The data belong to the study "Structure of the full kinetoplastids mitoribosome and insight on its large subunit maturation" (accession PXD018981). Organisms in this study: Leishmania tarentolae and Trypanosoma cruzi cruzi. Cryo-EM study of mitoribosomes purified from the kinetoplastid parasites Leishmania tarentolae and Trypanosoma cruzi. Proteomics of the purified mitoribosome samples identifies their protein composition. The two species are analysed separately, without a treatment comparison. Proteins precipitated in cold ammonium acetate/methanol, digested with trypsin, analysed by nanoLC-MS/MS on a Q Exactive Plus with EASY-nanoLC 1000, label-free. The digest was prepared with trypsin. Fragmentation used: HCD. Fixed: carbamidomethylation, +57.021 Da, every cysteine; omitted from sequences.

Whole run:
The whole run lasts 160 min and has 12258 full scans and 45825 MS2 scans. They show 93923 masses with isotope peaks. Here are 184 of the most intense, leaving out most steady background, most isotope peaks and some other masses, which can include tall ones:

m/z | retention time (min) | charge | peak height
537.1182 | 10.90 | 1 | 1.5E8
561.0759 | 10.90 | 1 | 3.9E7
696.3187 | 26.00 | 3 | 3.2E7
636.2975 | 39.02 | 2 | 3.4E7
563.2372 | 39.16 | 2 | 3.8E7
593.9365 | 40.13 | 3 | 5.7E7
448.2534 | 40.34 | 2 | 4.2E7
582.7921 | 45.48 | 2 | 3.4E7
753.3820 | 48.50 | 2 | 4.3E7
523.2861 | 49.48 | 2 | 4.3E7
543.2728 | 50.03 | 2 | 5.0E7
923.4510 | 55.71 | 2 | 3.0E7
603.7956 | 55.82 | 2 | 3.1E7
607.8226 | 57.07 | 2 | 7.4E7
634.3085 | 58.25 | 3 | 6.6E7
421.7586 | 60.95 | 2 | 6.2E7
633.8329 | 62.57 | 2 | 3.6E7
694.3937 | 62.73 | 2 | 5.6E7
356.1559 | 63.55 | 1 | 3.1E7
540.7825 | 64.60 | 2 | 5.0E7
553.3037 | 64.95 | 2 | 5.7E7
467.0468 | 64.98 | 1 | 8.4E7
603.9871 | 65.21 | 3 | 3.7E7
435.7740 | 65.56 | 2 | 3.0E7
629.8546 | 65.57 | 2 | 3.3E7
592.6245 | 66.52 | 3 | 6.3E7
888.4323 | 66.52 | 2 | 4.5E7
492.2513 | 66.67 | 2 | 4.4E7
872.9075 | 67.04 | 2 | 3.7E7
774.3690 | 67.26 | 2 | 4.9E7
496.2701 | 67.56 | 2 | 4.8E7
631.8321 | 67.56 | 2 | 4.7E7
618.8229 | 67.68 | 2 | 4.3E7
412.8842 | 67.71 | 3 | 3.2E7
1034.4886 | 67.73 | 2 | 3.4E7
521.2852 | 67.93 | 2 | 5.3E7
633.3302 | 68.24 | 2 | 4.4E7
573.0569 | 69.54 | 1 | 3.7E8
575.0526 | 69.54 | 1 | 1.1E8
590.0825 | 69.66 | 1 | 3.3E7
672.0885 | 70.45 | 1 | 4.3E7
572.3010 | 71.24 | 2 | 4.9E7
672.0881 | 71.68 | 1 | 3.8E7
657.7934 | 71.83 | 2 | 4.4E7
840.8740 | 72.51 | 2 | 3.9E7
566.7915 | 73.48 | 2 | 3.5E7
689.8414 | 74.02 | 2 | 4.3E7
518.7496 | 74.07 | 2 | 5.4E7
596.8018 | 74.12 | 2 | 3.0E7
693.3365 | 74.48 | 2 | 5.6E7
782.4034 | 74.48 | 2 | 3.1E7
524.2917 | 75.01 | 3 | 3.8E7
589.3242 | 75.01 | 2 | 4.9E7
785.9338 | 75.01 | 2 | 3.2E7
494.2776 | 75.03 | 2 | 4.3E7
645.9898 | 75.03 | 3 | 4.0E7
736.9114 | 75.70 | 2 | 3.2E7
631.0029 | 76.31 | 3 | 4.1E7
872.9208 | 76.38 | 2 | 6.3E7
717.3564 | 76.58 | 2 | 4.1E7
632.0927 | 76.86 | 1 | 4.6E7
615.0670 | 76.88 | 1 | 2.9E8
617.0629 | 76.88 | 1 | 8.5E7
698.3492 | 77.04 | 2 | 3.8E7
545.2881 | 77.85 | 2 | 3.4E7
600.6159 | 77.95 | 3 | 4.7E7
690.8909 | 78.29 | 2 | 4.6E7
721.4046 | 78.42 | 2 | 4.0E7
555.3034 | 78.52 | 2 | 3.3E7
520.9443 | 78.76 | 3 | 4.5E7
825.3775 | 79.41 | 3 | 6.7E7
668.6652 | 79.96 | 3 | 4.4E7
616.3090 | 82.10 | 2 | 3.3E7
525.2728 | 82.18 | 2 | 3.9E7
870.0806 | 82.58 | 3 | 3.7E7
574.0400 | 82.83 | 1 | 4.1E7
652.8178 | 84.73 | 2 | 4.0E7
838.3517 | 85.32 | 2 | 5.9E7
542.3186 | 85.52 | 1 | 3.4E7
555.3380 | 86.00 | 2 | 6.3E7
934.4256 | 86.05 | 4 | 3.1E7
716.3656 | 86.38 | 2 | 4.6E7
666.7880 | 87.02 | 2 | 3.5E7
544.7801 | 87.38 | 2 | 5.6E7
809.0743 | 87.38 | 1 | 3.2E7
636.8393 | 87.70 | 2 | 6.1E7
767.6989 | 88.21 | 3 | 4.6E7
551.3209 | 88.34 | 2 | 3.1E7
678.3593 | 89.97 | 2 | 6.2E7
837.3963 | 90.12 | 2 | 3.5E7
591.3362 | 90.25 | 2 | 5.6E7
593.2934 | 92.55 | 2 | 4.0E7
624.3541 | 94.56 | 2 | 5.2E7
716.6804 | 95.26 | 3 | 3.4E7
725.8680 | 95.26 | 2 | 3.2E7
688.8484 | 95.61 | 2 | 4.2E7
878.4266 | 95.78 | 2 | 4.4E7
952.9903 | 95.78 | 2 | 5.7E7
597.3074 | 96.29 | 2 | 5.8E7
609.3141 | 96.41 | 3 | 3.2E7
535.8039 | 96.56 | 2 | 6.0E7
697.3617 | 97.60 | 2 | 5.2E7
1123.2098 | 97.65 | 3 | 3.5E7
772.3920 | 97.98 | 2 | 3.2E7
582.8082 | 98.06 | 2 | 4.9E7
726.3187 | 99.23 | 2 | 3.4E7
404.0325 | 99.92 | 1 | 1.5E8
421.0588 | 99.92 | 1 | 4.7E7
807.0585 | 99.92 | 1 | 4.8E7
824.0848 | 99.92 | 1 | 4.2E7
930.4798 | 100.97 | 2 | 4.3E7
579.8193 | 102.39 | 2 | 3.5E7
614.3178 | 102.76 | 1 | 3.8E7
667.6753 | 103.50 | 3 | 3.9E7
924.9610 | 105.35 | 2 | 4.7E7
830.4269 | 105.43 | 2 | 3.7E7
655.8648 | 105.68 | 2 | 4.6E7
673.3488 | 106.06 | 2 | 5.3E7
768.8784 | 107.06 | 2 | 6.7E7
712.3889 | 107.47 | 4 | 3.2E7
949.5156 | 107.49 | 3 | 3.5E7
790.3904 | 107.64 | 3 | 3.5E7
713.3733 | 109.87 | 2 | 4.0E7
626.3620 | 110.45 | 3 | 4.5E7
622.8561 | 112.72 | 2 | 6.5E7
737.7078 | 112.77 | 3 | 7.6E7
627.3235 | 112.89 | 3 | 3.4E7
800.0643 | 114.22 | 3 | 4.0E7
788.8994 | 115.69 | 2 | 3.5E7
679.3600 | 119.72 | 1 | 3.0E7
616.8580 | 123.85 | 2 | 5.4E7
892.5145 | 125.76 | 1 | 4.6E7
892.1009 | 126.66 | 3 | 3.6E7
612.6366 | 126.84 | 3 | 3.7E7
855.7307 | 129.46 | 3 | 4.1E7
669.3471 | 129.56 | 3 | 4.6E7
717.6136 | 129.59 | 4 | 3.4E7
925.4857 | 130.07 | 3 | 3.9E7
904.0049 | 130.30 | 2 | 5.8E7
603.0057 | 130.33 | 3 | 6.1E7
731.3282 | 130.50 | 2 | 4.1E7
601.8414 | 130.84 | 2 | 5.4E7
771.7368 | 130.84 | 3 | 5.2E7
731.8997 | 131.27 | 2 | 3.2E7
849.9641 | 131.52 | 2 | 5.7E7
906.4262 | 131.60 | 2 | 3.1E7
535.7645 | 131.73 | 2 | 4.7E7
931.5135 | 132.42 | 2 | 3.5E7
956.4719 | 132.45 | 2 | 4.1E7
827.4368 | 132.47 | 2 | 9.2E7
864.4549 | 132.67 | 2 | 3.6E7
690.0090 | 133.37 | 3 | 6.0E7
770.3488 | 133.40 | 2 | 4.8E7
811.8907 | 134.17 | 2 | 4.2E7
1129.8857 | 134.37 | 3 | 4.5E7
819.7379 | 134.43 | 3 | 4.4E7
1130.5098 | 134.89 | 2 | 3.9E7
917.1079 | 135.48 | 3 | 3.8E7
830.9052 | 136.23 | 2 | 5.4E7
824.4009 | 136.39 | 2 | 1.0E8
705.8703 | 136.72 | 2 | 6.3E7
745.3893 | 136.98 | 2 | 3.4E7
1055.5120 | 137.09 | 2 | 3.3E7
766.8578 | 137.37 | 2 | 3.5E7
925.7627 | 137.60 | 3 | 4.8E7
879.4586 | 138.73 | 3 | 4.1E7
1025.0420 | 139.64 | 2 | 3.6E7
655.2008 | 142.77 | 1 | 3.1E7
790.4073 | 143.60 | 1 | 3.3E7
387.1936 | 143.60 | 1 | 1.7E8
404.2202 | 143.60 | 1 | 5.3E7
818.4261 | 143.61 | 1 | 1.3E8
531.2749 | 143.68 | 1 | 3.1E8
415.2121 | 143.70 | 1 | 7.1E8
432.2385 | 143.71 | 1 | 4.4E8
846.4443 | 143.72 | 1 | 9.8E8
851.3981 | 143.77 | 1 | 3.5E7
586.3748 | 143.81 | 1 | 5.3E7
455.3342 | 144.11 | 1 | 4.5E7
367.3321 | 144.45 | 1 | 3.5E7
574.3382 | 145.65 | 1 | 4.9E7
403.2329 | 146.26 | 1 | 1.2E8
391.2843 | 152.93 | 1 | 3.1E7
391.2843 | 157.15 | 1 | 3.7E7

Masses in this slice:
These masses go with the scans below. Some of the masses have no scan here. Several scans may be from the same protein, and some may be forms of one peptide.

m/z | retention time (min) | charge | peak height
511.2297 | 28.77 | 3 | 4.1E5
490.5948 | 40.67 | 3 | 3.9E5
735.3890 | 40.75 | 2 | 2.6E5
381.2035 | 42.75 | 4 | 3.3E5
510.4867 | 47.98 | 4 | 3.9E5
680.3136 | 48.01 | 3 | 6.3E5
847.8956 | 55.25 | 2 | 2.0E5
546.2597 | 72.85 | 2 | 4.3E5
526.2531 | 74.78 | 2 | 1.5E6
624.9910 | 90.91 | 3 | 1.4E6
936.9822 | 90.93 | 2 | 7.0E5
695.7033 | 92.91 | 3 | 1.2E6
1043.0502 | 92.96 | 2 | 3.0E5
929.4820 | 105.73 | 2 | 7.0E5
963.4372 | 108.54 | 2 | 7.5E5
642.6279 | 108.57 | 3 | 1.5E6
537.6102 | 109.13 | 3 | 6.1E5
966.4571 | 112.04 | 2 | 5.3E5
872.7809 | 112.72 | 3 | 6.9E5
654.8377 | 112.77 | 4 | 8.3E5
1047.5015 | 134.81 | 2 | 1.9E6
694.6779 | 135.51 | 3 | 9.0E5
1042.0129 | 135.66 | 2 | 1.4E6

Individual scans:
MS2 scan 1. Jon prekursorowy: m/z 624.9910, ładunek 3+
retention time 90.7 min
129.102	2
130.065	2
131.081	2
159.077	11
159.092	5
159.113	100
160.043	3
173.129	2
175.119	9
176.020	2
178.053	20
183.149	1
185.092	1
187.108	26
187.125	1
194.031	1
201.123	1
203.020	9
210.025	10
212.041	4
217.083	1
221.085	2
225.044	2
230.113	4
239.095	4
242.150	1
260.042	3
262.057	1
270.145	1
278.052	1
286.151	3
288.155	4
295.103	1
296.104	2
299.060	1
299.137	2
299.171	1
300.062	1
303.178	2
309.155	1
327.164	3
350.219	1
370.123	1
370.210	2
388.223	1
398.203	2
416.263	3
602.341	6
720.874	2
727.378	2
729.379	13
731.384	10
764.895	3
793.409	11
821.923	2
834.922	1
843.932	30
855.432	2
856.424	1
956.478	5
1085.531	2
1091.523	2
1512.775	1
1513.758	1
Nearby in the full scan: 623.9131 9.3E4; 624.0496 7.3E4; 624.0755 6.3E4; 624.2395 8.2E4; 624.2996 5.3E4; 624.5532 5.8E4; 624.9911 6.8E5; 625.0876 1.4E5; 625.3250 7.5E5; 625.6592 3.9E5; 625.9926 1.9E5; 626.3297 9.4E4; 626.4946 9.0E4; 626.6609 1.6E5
Assignment: SVTGAPLRGSTDEWLQR
Reliability: confident, 99%
Source protein: Uncharacterized protein (LtaPh_3309100, A0A640KQB8)
Explained peaks:
131.08  internal TG-CO
159.08  internal TG
159.09  imm W
159.11  a2
173.13  internal VT-CO
175.12  y1
187.11  b2
201.12  internal VT
217.08  internal TD
230.11  internal TGA
242.15  internal LQ
270.15  b3-H2O
286.15  y2-NH3
288.16  b3
303.18  y2
327.16  b4-H2O
398.20  b5-H2O
416.26  y3
602.34  y4
729.38  y12++
731.38  y5
764.90  y13++
793.41  y14++
834.92  y15-H2O++
843.93  y15++

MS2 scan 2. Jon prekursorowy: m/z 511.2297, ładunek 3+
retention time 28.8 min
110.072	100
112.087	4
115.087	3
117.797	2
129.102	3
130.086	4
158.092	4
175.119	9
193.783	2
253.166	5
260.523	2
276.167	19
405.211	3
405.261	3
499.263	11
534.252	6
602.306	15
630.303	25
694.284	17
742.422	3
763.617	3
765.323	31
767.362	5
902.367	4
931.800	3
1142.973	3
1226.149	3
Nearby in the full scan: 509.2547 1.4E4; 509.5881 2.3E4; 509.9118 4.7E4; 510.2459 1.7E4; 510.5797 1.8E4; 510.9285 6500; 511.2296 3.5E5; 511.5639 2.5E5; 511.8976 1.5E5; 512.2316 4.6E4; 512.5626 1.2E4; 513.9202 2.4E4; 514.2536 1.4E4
Assignment: LRDNMHACEETR
Reliability: confident, 99%
Source protein: Uncharacterized protein (LtaPh_3309100, A0A640KQB8)
Explained peaks:
110.07  imm H
112.09  imm R-NH3
158.09  y1-NH3
175.12  y1
253.17  b2-NH3
276.17  y2
405.21  y3
499.26  b4
534.25  y4
602.31  a5
630.30  b5
694.28  y5
765.32  y6
767.36  b6

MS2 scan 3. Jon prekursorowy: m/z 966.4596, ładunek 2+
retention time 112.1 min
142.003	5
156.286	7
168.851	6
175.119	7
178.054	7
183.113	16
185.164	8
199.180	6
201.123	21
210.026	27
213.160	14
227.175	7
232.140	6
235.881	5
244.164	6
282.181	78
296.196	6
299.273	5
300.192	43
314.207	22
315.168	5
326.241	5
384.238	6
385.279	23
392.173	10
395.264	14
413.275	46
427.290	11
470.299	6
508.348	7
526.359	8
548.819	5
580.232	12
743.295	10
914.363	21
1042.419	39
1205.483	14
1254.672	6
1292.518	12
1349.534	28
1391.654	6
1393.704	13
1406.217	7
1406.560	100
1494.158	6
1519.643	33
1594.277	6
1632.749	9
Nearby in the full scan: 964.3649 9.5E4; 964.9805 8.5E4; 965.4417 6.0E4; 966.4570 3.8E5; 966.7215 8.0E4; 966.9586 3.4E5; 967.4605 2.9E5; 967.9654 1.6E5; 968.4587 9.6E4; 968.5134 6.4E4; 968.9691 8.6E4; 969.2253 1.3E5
Assignment: SIIVTWAFVDFACCSR
Reliability: tentative, 50%
Runners-up: another sequence or form (tentative, 50%)
Source protein: Uncharacterized protein (ECC02_013771, A0A7J6XHD1, Trypanosoma cruzi), if the peptide is right
Explained peaks:
175.12  y1
183.11  b2-H2O
201.12  b2
296.20  b3-H2O
314.21  b3
326.24  internal IIV
385.28  a4
395.26  b4-H2O
413.28  b4
427.29  internal IIVT
1519.64  y12

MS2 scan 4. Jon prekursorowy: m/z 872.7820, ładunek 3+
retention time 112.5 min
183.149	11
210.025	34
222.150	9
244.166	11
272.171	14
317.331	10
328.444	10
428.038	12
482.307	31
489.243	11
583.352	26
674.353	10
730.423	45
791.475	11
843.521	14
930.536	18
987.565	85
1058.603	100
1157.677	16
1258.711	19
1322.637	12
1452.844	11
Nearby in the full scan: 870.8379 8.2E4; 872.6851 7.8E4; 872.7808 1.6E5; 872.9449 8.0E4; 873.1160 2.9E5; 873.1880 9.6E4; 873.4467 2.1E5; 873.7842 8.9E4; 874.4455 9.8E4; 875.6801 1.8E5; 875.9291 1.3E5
Assignment: KATDSRGDSPVDETVAGSLFTPLPR
Reliability: fairly confident, 90%
Source protein: Uncharacterized protein (LtaPh_3309100, A0A640KQB8)
Explained peaks:
272.17  y2
482.31  y4
583.35  y5
730.42  y6
843.52  y7
930.54  y8
987.57  y9
1058.60  y10
1157.68  y11
1258.71  y12

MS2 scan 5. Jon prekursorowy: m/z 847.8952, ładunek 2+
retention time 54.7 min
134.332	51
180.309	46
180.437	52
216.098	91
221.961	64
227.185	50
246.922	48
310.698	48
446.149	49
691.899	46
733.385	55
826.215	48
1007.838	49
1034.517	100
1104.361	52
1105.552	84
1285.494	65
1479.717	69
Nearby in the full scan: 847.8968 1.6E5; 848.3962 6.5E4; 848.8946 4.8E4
Assignment: SQGSETASVDVSTSSPR
Reliability: fairly confident, 90%
Source protein: Uncharacterized protein (LtaPh_3309100, A0A640KQB8)
Explained peaks:
216.10  b2
733.39  y7
1034.52  y10
1105.55  y11
1479.72  y15

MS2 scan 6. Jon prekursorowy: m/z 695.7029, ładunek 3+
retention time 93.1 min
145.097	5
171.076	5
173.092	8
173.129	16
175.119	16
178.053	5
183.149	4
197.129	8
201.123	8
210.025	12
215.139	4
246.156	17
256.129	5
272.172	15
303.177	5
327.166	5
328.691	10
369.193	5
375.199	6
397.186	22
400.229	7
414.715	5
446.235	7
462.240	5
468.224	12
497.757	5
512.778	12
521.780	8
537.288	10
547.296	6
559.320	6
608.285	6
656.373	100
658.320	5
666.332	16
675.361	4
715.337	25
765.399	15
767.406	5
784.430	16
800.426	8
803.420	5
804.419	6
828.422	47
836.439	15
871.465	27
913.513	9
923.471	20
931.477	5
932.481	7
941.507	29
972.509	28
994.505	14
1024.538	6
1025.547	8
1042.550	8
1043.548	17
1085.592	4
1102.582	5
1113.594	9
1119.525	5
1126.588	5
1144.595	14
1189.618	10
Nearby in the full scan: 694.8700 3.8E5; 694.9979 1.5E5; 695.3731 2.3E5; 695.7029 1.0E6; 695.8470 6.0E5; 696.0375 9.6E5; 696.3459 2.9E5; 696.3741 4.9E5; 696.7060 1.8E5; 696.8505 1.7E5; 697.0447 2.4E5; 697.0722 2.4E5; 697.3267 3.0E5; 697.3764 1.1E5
Assignment: AREEATGLLTATSQPLAEAR
Reliability: confident, 99%
Source protein: Uncharacterized protein (LtaPh_3309100, A0A640KQB8)
Explained peaks:
145.10  internal AT-CO
173.09  internal AT
175.12  y1
197.13  internal LT-H2O
215.14  internal LT
246.16  y2
328.69  y6++
375.20  y3
414.72  b8++
446.24  y4
468.22  b4-H2O
512.78  b10-H2O++
521.78  b10++
559.32  y5
656.37  y6
658.32  b6
715.34  b7
767.41  y7-NH3
784.43  y7
800.43  a8
828.42  b8
871.47  y8
913.51  a9
941.51  b9
972.51  y9
1024.54  b10-H2O
1025.55  y10-H2O
1042.55  b10
1043.55  y10
1085.59  a11
1113.59  b11
1126.59  y11-H2O
1144.60  y11

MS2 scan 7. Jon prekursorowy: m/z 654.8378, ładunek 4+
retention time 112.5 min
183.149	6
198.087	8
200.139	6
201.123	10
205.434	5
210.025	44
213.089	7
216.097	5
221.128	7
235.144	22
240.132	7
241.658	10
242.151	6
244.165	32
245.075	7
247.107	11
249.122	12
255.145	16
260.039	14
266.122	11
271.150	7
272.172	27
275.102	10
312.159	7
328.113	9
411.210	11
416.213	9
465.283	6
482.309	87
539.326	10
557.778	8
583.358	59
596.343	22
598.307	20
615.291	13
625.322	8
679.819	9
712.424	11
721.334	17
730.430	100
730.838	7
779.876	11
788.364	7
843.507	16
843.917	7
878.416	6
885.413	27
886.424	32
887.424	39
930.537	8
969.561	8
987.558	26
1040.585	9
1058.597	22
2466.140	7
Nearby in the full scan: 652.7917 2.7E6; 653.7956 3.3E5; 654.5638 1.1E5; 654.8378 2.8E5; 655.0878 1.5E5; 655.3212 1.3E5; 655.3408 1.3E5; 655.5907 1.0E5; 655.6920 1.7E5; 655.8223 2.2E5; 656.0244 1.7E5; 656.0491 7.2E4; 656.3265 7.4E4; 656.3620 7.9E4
Same neutral mass as scan 4, in a different charge state and at about the same time. Shared peaks include scan 4's y2, y4, y5, y6, y7, y8, y9 and y10.
Assignment: KATDSRGDSPVDETVAGSLFTPLPR
Reliability: confident, 99%
Source protein: Uncharacterized protein (LtaPh_3309100, A0A640KQB8)
Explained peaks:
198.09  internal AGS-H2O
200.14  b2
201.12  internal TV
216.10  internal AGS
221.13  internal FT-CO
241.66  y4++
245.08  internal DE
249.12  internal FT
255.15  y2-NH3
272.17  y2
416.21  b4
465.28  y4-NH3
482.31  y4
557.78  b11++
583.36  y5
615.29  b12++
679.82  b13++
712.42  y6-H2O
721.33  b14-H2O++
730.43  y6
779.88  b15++
843.51  y7
878.42  b18-H2O++
887.42  b18++
930.54  y8
969.56  y9-H2O
987.56  y9
1040.59  y10-H2O
1058.60  y10

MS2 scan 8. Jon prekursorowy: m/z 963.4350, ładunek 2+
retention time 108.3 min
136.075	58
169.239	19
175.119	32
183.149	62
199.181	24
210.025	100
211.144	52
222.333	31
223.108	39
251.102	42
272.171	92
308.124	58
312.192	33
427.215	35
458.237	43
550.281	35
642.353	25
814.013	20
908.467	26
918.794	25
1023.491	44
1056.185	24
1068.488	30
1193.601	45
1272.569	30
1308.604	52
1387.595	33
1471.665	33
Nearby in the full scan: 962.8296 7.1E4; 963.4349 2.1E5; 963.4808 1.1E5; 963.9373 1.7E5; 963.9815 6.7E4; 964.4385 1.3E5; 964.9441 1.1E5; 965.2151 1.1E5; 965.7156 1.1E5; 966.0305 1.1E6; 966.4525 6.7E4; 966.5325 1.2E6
Assignment: SYGFYDGIDEHALGEPR
Reliability: confident, 99%
Source protein: Uncharacterized protein (LtaPh_3309100, A0A640KQB8)
Explained peaks:
136.08  imm Y
175.12  y1
223.11  a2
251.10  b2
272.17  y2
308.12  b3
458.24  y4
642.35  y6
908.47  y8
1023.49  y9
1193.60  y11
1308.60  y12
1471.67  y13

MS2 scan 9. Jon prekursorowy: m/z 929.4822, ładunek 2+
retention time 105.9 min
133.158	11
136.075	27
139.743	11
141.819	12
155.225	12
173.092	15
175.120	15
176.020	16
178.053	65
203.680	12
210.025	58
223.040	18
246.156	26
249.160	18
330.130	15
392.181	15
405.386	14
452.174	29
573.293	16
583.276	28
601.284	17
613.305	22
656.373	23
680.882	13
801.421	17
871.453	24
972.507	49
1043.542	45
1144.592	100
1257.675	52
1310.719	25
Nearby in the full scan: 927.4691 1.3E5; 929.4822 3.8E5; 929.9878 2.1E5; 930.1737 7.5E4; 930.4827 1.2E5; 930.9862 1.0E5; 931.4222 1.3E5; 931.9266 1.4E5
Against scan 6, this peptide measures about 227.14 Da lighter. Recurring here: scan 6's y1, y2, y6, y8, y9, y10 and y11. Moved by the same mass: that scan's b8 to 601.28 (b6 here).
Assignment: EEATGLLTATSQPLAEAR
Reliability: confident, 99%
Source protein: Uncharacterized protein (LtaPh_3309100, A0A640KQB8)
Explained peaks:
173.09  internal AT
175.12  y1
246.16  y2
330.13  b3
583.28  b6-H2O
601.28  b6
656.37  y6
871.45  y8
972.51  y9
1043.54  y10
1144.59  y11
1257.68  y12

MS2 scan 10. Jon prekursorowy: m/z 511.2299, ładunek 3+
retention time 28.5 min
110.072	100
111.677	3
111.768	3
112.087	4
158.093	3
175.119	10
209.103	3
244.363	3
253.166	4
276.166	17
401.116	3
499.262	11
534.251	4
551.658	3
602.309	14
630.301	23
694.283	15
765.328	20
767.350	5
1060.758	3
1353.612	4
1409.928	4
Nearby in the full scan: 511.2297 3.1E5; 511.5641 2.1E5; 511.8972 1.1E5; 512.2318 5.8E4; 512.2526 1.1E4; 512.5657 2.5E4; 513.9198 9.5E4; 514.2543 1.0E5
Same precursor as scan 2 and at about the same time. Recurring here: that scan's b4, b5, b6, y1, y2, y4, y5 and y6.
Assignment: LRDNMHACEETR
Reliability: confident, 99%
Source protein: Uncharacterized protein (LtaPh_3309100, A0A640KQB8)
Explained peaks:
110.07  imm H
112.09  imm R-NH3
158.09  y1-NH3
175.12  y1
209.10  internal HA
253.17  b2-NH3
276.17  y2
499.26  b4
534.25  y4
602.31  a5
630.30  b5
694.28  y5
765.33  y6
767.35  b6

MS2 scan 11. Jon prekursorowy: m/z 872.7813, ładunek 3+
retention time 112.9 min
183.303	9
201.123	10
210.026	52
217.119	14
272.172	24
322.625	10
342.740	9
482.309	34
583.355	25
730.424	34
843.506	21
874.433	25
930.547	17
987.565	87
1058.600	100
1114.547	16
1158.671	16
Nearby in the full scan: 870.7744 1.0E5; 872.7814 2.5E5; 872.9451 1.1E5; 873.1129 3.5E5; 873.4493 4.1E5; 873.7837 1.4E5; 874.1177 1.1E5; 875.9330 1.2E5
The same neutral mass as scan 7, in a different charge state and at about the same time. Recurring here: scan 7's y2, y4, y5, y6, y7, y8, y9 and y10.
Assignment: KATDSRGDSPVDETVAGSLFTPLPR
Reliability: fairly confident, 90%
Source protein: Uncharacterized protein (LtaPh_3309100, A0A640KQB8)
Explained peaks:
201.12  internal TV
272.17  y2
482.31  y4
583.36  y5
730.42  y6
843.51  y7
930.55  y8
987.57  y9
1058.60  y10
1114.55  b11

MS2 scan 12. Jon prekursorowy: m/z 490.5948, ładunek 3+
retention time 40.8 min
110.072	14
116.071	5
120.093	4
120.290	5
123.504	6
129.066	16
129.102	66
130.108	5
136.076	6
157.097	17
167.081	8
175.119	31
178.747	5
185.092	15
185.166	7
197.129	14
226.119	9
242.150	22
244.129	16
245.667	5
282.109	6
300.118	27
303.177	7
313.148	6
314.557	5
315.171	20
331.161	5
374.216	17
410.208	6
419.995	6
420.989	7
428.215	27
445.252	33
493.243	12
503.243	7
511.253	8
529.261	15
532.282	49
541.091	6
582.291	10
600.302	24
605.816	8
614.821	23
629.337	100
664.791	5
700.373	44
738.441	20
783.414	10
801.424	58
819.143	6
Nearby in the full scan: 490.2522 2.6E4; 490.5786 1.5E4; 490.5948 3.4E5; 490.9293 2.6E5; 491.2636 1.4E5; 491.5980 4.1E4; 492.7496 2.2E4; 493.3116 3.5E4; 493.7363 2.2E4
Assignment: GALPSDKTAPSAAQR
Reliability: confident, 99%
Source protein: Uncharacterized protein (LtaPh_3309100, A0A640KQB8)
Explained peaks:
129.07  b2
157.10  internal PS-CO
167.08  internal PS-H2O
175.12  y1
185.09  internal PS
242.15  b3
244.13  internal DK
282.11  internal PSD-H2O
300.12  internal PSD
303.18  y2
313.15  internal SDK-H2O
315.17  y6++
331.16  internal SDK
374.22  y3
428.22  internal PSDK
445.25  y4
529.26  internal PSDKT
532.28  y5
600.30  internal PSDKTA
605.82  y12-H2O++
614.82  y12++
629.34  y6
700.37  y7
783.41  y8-H2O
801.42  y8

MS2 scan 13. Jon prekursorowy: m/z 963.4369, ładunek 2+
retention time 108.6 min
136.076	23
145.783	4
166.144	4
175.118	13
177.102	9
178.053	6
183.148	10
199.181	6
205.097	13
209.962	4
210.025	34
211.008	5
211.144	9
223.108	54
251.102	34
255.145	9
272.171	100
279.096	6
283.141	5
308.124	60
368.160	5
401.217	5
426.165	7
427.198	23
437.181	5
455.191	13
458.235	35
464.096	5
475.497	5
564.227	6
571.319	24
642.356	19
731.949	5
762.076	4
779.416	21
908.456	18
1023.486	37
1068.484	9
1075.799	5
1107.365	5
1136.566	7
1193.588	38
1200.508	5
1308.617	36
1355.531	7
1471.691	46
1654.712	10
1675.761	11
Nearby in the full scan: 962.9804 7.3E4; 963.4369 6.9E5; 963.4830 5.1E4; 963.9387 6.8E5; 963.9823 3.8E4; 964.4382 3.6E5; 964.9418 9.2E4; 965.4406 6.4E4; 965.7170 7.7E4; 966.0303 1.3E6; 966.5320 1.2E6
The same precursor as scan 8 and at about the same time. Recurring here: that scan's y2, y4, y6, y8, y9, y11, y12 and y13.
Assignment: SYGFYDGIDEHALGEPR
Reliability: confident, 99%
Source protein: Uncharacterized protein (LtaPh_3309100, A0A640KQB8)
Explained peaks:
136.08  imm Y
175.12  y1
177.10  internal GF-CO
205.10  internal GF
223.11  a2
251.10  b2
255.15  y2-NH3
272.17  y2
279.10  internal YD
308.12  b3
368.16  internal YGF
401.22  y3
426.17  internal FYD
427.20  a4
437.18  b4-H2O
455.19  b4
458.24  y4
571.32  y5
642.36  y6
779.42  y7
908.46  y8
1023.49  y9
1136.57  y10
1193.59  y11
1308.62  y12
1471.69  y13
1654.71  b15
1675.76  y15

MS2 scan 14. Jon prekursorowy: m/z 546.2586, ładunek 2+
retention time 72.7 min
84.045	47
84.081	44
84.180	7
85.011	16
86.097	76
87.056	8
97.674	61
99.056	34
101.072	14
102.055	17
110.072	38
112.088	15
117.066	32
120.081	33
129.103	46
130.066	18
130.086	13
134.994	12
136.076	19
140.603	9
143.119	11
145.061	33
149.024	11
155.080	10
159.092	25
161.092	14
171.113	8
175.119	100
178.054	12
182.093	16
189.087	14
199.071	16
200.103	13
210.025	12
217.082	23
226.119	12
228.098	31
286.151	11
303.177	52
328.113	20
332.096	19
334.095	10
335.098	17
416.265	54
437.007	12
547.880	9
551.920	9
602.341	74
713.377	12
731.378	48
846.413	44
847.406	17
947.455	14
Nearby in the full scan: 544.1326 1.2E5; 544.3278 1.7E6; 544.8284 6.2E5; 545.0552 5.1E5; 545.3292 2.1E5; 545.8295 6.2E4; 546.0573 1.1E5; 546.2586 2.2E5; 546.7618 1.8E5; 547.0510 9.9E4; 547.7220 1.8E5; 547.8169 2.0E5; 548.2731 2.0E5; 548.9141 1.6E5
Relative to scan 1, the neutral mass is about 781.45 Da lighter. Shared peaks include scan 1's y1, y2, y3, y4 and y5.
Assignment: GSTDEWLQR
Reliability: confident, 99%
Source protein: Uncharacterized protein (LtaPh_3309100, A0A640KQB8)
Explained peaks:
84.05  imm E-H2O
86.10  imm L/I
101.07  imm Q
102.06  imm E
112.09  imm R-NH3
117.07  a2
145.06  b2
159.09  imm W
161.09  internal ST-CO
175.12  y1
189.09  internal ST
199.07  internal TD-H2O
217.08  internal TD
228.10  b3-H2O
286.15  y2-NH3
303.18  y2
416.27  y3
602.34  y4
713.38  y5-H2O
731.38  y5
846.41  y6
947.46  y7

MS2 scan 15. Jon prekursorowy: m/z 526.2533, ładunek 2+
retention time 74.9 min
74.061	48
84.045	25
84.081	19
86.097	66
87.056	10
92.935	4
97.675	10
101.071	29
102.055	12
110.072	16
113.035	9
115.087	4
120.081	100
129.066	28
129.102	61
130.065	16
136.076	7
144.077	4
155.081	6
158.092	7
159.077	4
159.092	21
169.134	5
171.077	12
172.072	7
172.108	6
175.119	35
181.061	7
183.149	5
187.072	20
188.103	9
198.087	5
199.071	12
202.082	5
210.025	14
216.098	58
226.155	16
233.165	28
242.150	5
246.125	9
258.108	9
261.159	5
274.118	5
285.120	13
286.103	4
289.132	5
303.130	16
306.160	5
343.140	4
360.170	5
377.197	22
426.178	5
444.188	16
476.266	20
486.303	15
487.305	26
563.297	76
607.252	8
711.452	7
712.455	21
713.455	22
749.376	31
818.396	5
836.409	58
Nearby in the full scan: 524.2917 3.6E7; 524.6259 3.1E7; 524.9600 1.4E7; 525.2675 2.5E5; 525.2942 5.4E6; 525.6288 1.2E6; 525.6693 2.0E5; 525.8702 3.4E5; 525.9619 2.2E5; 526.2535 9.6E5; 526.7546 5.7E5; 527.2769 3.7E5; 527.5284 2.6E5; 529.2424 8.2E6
Assignment: TNSWSVAMR
Reliability: confident, 99%
Source protein: Uncharacterized protein (LtaPh_3309100, A0A640KQB8)
Explained peaks:
74.06  a1
87.06  imm N
158.09  y1-NH3
159.09  imm W
175.12  y1
188.10  a2
198.09  b2-H2O
199.07  b2-NH3
216.10  b2
285.12  b3-H2O
286.10  b3-NH3
289.13  y2-NH3
303.13  b3
306.16  y2
360.17  y3-NH3
377.20  y3
476.27  y4
563.30  y5
749.38  y6
818.40  y7-H2O
836.41  y7

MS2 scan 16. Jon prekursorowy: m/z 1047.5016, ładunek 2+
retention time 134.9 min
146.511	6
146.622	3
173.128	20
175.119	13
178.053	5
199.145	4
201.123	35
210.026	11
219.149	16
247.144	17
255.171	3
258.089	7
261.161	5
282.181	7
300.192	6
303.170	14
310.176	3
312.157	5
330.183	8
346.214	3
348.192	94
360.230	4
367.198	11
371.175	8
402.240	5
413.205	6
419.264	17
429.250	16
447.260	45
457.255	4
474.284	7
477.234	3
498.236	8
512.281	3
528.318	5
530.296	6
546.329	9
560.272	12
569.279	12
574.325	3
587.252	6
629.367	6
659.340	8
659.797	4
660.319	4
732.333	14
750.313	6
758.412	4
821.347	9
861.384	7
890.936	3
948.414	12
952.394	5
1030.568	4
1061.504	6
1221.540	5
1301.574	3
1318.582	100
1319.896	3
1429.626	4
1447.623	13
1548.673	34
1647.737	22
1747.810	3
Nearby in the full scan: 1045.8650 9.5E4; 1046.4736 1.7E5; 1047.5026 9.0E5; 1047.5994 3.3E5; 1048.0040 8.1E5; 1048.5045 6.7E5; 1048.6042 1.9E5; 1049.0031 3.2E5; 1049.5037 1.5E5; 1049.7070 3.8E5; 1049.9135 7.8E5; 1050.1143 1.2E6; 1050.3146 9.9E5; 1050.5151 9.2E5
Assignment: SLFVVTEPCLSEYAMGYK
Reliability: confident, 99%
Source protein: Uncharacterized protein (LtaPh_3309100, A0A640KQB8)
Explained peaks:
173.13  a2
199.15  internal VV
201.12  b2
219.15  internal FV-CO
247.14  internal FV
258.09  internal PC
261.16  internal LF
282.18  internal VVT-H2O
300.19  internal VVT
310.18  y2
330.18  b3-H2O
346.21  internal FVV
348.19  b3
360.23  internal LFV
367.20  y3
371.18  internal PCL
419.26  a4
429.25  b4-H2O
447.26  b4
498.24  y4
528.32  b5-H2O
546.33  b5
569.28  y5
587.25  internal PCLSE
629.37  b6-H2O
659.80  y11++
732.33  y6
750.31  internal PCLSEY
758.41  b7-H2O
861.38  y7
948.41  y8
1061.50  y9
1221.54  y10
1318.58  y11
1429.63  y12-H2O
1447.62  y12
1548.67  y13
1647.74  y14

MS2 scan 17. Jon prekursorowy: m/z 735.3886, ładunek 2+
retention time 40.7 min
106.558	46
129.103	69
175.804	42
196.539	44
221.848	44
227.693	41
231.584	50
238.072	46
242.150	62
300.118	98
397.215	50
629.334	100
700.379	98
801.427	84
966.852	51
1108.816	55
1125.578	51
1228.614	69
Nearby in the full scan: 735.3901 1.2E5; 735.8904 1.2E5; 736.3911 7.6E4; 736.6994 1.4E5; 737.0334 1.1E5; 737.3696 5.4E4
The same neutral mass as scan 12, at another charge and at about the same time. The peaks in common include that scan's b3, y6, y7 and y8.
Assignment: GALPSDKTAPSAAQR
Reliability: fairly confident, 90%
Source protein: Uncharacterized protein (LtaPh_3309100, A0A640KQB8)
Explained peaks:
242.15  b3
300.12  internal PSD
629.33  y6
700.38  y7
801.43  y8
1228.61  y12

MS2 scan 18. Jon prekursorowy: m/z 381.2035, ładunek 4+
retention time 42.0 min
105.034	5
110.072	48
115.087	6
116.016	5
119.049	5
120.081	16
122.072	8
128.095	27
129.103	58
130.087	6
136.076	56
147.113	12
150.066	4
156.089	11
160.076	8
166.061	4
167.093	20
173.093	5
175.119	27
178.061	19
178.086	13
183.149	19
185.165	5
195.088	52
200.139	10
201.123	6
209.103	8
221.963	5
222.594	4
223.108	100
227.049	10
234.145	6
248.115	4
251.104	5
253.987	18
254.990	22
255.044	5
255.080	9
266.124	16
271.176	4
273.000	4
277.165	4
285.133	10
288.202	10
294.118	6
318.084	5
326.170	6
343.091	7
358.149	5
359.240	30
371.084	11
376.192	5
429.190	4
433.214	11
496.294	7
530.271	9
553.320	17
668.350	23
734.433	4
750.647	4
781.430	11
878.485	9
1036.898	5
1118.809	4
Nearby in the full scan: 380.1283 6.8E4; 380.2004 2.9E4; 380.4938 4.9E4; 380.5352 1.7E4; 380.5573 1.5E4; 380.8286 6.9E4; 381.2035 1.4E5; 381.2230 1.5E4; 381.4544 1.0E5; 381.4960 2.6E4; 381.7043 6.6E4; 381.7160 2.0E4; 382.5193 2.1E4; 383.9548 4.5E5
Assignment: SYGHAKPLDGHALR
Reliability: confident, 99%
Source protein: Uncharacterized protein (LtaPh_3309100, A0A640KQB8)
Explained peaks:
110.07  imm H
136.08  imm Y
167.09  internal GH-CO
175.12  y1
195.09  internal GH
200.14  internal AK
209.10  internal HA
223.11  a2
251.10  b2
266.12  internal GHA
271.18  y2-NH3
277.17  y5++
288.20  y2
326.17  internal PLD
358.15  internal YGH
359.24  y3
429.19  internal YGHA
496.29  y4
553.32  y5
668.35  y6
781.43  y7
878.49  y8

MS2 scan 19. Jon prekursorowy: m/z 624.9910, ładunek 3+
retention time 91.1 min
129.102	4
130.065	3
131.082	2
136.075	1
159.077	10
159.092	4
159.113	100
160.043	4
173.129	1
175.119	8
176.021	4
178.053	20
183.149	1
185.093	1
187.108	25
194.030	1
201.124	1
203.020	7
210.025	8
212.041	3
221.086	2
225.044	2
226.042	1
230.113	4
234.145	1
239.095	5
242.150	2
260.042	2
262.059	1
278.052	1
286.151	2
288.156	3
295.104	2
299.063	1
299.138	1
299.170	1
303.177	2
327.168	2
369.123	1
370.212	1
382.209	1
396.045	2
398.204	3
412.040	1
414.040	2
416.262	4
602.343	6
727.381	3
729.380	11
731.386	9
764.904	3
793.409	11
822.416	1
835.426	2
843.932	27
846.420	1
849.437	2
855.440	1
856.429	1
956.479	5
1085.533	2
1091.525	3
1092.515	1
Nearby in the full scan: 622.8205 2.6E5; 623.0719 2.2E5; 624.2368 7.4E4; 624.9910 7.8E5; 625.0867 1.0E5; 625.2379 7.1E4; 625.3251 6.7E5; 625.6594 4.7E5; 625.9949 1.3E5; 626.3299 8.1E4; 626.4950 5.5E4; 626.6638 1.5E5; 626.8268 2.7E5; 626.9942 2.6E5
Same precursor as scan 1 and at about the same time. Recurring here: that scan's y2, y3, y4, y5, y12++, y13++, y14++ and y15++.
Assignment: SVTGAPLRGSTDEWLQR
Reliability: confident, 99%
Source protein: Uncharacterized protein (LtaPh_3309100, A0A640KQB8)
Explained peaks:
131.08  internal TG-CO
159.08  internal TG
159.09  imm W
159.11  a2
173.13  internal VT-CO
175.12  y1
187.11  b2
201.12  internal VT
230.11  internal TGA
242.15  internal LQ
286.15  y2-NH3
288.16  b3
303.18  y2
327.17  b4-H2O
398.20  b5-H2O
416.26  y3
602.34  y4
729.38  y12++
731.39  y5
764.90  y13++
793.41  y14++
835.43  y15-NH3++
843.93  y15++

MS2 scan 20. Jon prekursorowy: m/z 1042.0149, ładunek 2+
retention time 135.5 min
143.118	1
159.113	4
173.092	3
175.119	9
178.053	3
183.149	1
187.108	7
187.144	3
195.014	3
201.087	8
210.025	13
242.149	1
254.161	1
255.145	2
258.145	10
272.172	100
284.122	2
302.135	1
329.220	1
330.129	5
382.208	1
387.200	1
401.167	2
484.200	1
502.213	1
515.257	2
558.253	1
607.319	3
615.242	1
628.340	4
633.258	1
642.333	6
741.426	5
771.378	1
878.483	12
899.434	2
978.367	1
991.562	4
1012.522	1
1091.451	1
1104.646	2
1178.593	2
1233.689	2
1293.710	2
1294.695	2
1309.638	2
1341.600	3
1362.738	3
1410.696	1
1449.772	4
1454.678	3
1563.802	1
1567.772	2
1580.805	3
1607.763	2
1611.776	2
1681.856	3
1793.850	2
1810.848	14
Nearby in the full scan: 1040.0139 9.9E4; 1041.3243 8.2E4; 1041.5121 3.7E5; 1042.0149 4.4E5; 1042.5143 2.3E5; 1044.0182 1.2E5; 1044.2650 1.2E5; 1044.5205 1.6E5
Assignment: AEEATMSEELLHLLQDPR picked at isotope +1
Reliability: confident, 99%
Source protein: Uncharacterized protein (LtaPh_3309100, A0A640KQB8)
Explained peaks:
173.09  a2
175.12  y1
201.09  b2
242.15  internal LQ
254.16  y2-H2O
255.15  y2-NH3
272.17  y2
302.14  a3
330.13  b3
387.20  y3
401.17  b4
484.20  b5-H2O
502.21  b5
515.26  y4
615.24  b6-H2O
628.34  y5
633.26  b6
741.43  y6
878.48  y7
978.37  b9
991.56  y8
1091.45  b10
1104.65  y9
1233.69  y10
1341.60  b12
1362.74  y11
1449.77  y12
1454.68  b13
1567.77  b14
1580.81  y13
1681.86  y14
1810.85  b16

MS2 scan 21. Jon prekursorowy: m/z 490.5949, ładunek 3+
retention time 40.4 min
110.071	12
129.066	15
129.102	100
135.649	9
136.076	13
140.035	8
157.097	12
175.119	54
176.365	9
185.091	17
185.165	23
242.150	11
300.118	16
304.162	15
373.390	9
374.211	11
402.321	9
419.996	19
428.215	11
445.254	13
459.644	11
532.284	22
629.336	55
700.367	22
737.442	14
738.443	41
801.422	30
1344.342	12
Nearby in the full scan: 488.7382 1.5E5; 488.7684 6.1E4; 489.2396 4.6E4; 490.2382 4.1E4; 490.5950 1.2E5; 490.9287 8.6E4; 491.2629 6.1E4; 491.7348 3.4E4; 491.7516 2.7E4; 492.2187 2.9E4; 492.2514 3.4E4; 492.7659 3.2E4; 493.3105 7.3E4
Same neutral mass as scan 17, in a different charge state and at about the same time. Recurring here: that scan's b3, y6, y7 and y8.
Assignment: GALPSDKTAPSAAQR
Reliability: confident, 99%
Source protein: Uncharacterized protein (LtaPh_3309100, A0A640KQB8)
Explained peaks:
129.07  b2
175.12  y1
242.15  b3
300.12  internal PSD
374.21  y3
428.22  internal PSDK
445.25  y4
532.28  y5
629.34  y6
700.37  y7
801.42  y8

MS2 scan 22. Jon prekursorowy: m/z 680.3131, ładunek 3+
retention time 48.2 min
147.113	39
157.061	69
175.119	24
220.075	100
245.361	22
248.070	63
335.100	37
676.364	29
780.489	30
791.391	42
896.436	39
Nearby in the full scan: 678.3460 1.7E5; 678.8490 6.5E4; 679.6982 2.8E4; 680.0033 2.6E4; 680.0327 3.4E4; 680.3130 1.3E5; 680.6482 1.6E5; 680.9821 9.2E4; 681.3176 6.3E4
Assignment: CSSTGWRGEGGLDEGTNKK
Reliability: fairly confident, 90%
Source protein: Uncharacterized protein (LtaPh_3309100, A0A640KQB8)
Explained peaks:
147.11  y1
220.08  a2
248.07  b2
335.10  b3
676.36  y6
791.39  y7
896.44  y17++

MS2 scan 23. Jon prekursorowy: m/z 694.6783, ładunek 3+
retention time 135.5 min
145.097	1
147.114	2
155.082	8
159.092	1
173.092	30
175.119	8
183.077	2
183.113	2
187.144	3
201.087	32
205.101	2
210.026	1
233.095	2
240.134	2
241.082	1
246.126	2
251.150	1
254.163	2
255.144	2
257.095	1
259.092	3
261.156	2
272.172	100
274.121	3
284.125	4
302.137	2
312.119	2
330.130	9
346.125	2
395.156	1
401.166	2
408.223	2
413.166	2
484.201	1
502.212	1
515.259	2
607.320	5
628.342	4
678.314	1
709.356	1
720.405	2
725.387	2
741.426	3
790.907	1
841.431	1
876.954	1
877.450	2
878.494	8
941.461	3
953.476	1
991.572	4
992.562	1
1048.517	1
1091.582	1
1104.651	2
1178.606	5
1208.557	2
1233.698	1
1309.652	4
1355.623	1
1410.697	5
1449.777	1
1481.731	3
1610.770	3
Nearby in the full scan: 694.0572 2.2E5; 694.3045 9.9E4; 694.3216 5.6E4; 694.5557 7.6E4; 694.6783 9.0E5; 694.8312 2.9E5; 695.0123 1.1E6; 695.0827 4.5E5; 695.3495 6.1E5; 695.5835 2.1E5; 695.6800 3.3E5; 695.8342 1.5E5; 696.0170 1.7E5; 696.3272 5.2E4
Assignment: AEEATMSEELLHLLQDPR
Reliability: confident, 99%
Source protein: Uncharacterized protein (LtaPh_3309100, A0A640KQB8)
Explained peaks:
173.09  a2
175.12  y1
183.08  b2-H2O
201.09  b2
205.10  internal TM-CO
233.10  internal TM
241.08  internal EE-H2O
251.15  internal LH
254.16  y2-H2O
255.14  y2-NH3
259.09  internal EE
272.17  y2
302.14  a3
312.12  b3-H2O
330.13  b3
346.13  internal SEE
401.17  b4
484.20  b5-H2O
502.21  b5
515.26  y4
628.34  y5
725.39  y12++
741.43  y6
790.91  y13++
841.43  y14++
876.95  y15++
877.45  y15++ 13C
878.49  y7
941.46  y16++
991.57  y8
1104.65  y9
1233.70  y10
1449.78  y12
Another precursor seems to contribute: LCAFEKQAQTMLFCGIHGFEFGGK (4+, m/z 694.83): y1 147.11, y3 261.16, b2 274.12, y4 408.22, y10 1048.52, y11 1208.56, y12 1355.62

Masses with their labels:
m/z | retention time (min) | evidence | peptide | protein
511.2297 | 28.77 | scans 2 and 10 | LRDNMHACEETR | Uncharacterized protein (A0A640KQB8)
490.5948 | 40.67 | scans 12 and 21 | GALPSDKTAPSAAQR | Uncharacterized protein (A0A640KQB8)
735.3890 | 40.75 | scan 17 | GALPSDKTAPSAAQR | Uncharacterized protein (A0A640KQB8)
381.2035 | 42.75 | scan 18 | SYGHAKPLDGHALR | Uncharacterized protein (A0A640KQB8)
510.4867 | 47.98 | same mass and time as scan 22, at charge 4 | CSSTGWRGEGGLDEGTNKK | Uncharacterized protein (A0A640KQB8)
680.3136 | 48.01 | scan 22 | CSSTGWRGEGGLDEGTNKK | Uncharacterized protein (A0A640KQB8)
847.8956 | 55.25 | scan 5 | SQGSETASVDVSTSSPR | Uncharacterized protein (A0A640KQB8)
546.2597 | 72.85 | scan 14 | GSTDEWLQR | Uncharacterized protein (A0A640KQB8)
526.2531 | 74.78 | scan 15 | TNSWSVAMR | Uncharacterized protein (A0A640KQB8)
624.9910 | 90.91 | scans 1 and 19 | SVTGAPLRGSTDEWLQR | Uncharacterized protein (A0A640KQB8)
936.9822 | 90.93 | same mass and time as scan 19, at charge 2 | SVTGAPLRGSTDEWLQR | Uncharacterized protein (A0A640KQB8)
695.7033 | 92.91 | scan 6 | AREEATGLLTATSQPLAEAR | Uncharacterized protein (A0A640KQB8)
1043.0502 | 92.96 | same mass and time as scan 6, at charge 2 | AREEATGLLTATSQPLAEAR | Uncharacterized protein (A0A640KQB8)
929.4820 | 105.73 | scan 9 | EEATGLLTATSQPLAEAR | Uncharacterized protein (A0A640KQB8)
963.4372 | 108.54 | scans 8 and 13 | SYGFYDGIDEHALGEPR | Uncharacterized protein (A0A640KQB8)
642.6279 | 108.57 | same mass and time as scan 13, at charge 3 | SYGFYDGIDEHALGEPR | Uncharacterized protein (A0A640KQB8)
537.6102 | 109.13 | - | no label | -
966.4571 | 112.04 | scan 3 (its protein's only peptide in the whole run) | SIIVTWAFVDFACCSR (uncertain) | Uncharacterized protein (A0A7J6XHD1), if the peptide is right (rests on one peptide)
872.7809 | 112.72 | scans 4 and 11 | KATDSRGDSPVDETVAGSLFTPLPR | Uncharacterized protein (A0A640KQB8)
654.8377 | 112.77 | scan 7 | KATDSRGDSPVDETVAGSLFTPLPR | Uncharacterized protein (A0A640KQB8)
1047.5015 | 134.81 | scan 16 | SLFVVTEPCLSEYAMGYK | Uncharacterized protein (A0A640KQB8)
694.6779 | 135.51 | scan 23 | AEEATMSEELLHLLQDPR | Uncharacterized protein (A0A640KQB8)
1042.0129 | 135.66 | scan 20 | AEEATMSEELLHLLQDPR picked at isotope +1 | Uncharacterized protein (A0A640KQB8)

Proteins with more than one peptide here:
- Scans 1, 2, 4, 5, 6, 7, 8, 9, 10, 11, 12, 13, 14, 15, 16, 17, 18, 19, 20, 21, 22 and 23: 14 peptides of Uncharacterized protein (LtaPh_3309100, A0A640KQB8). These scans cover residues 38-54, 116-157, 230-238, 334-351, 463-480, 530-549, 559-601, 620-638 and 653-667 of its 712 residues.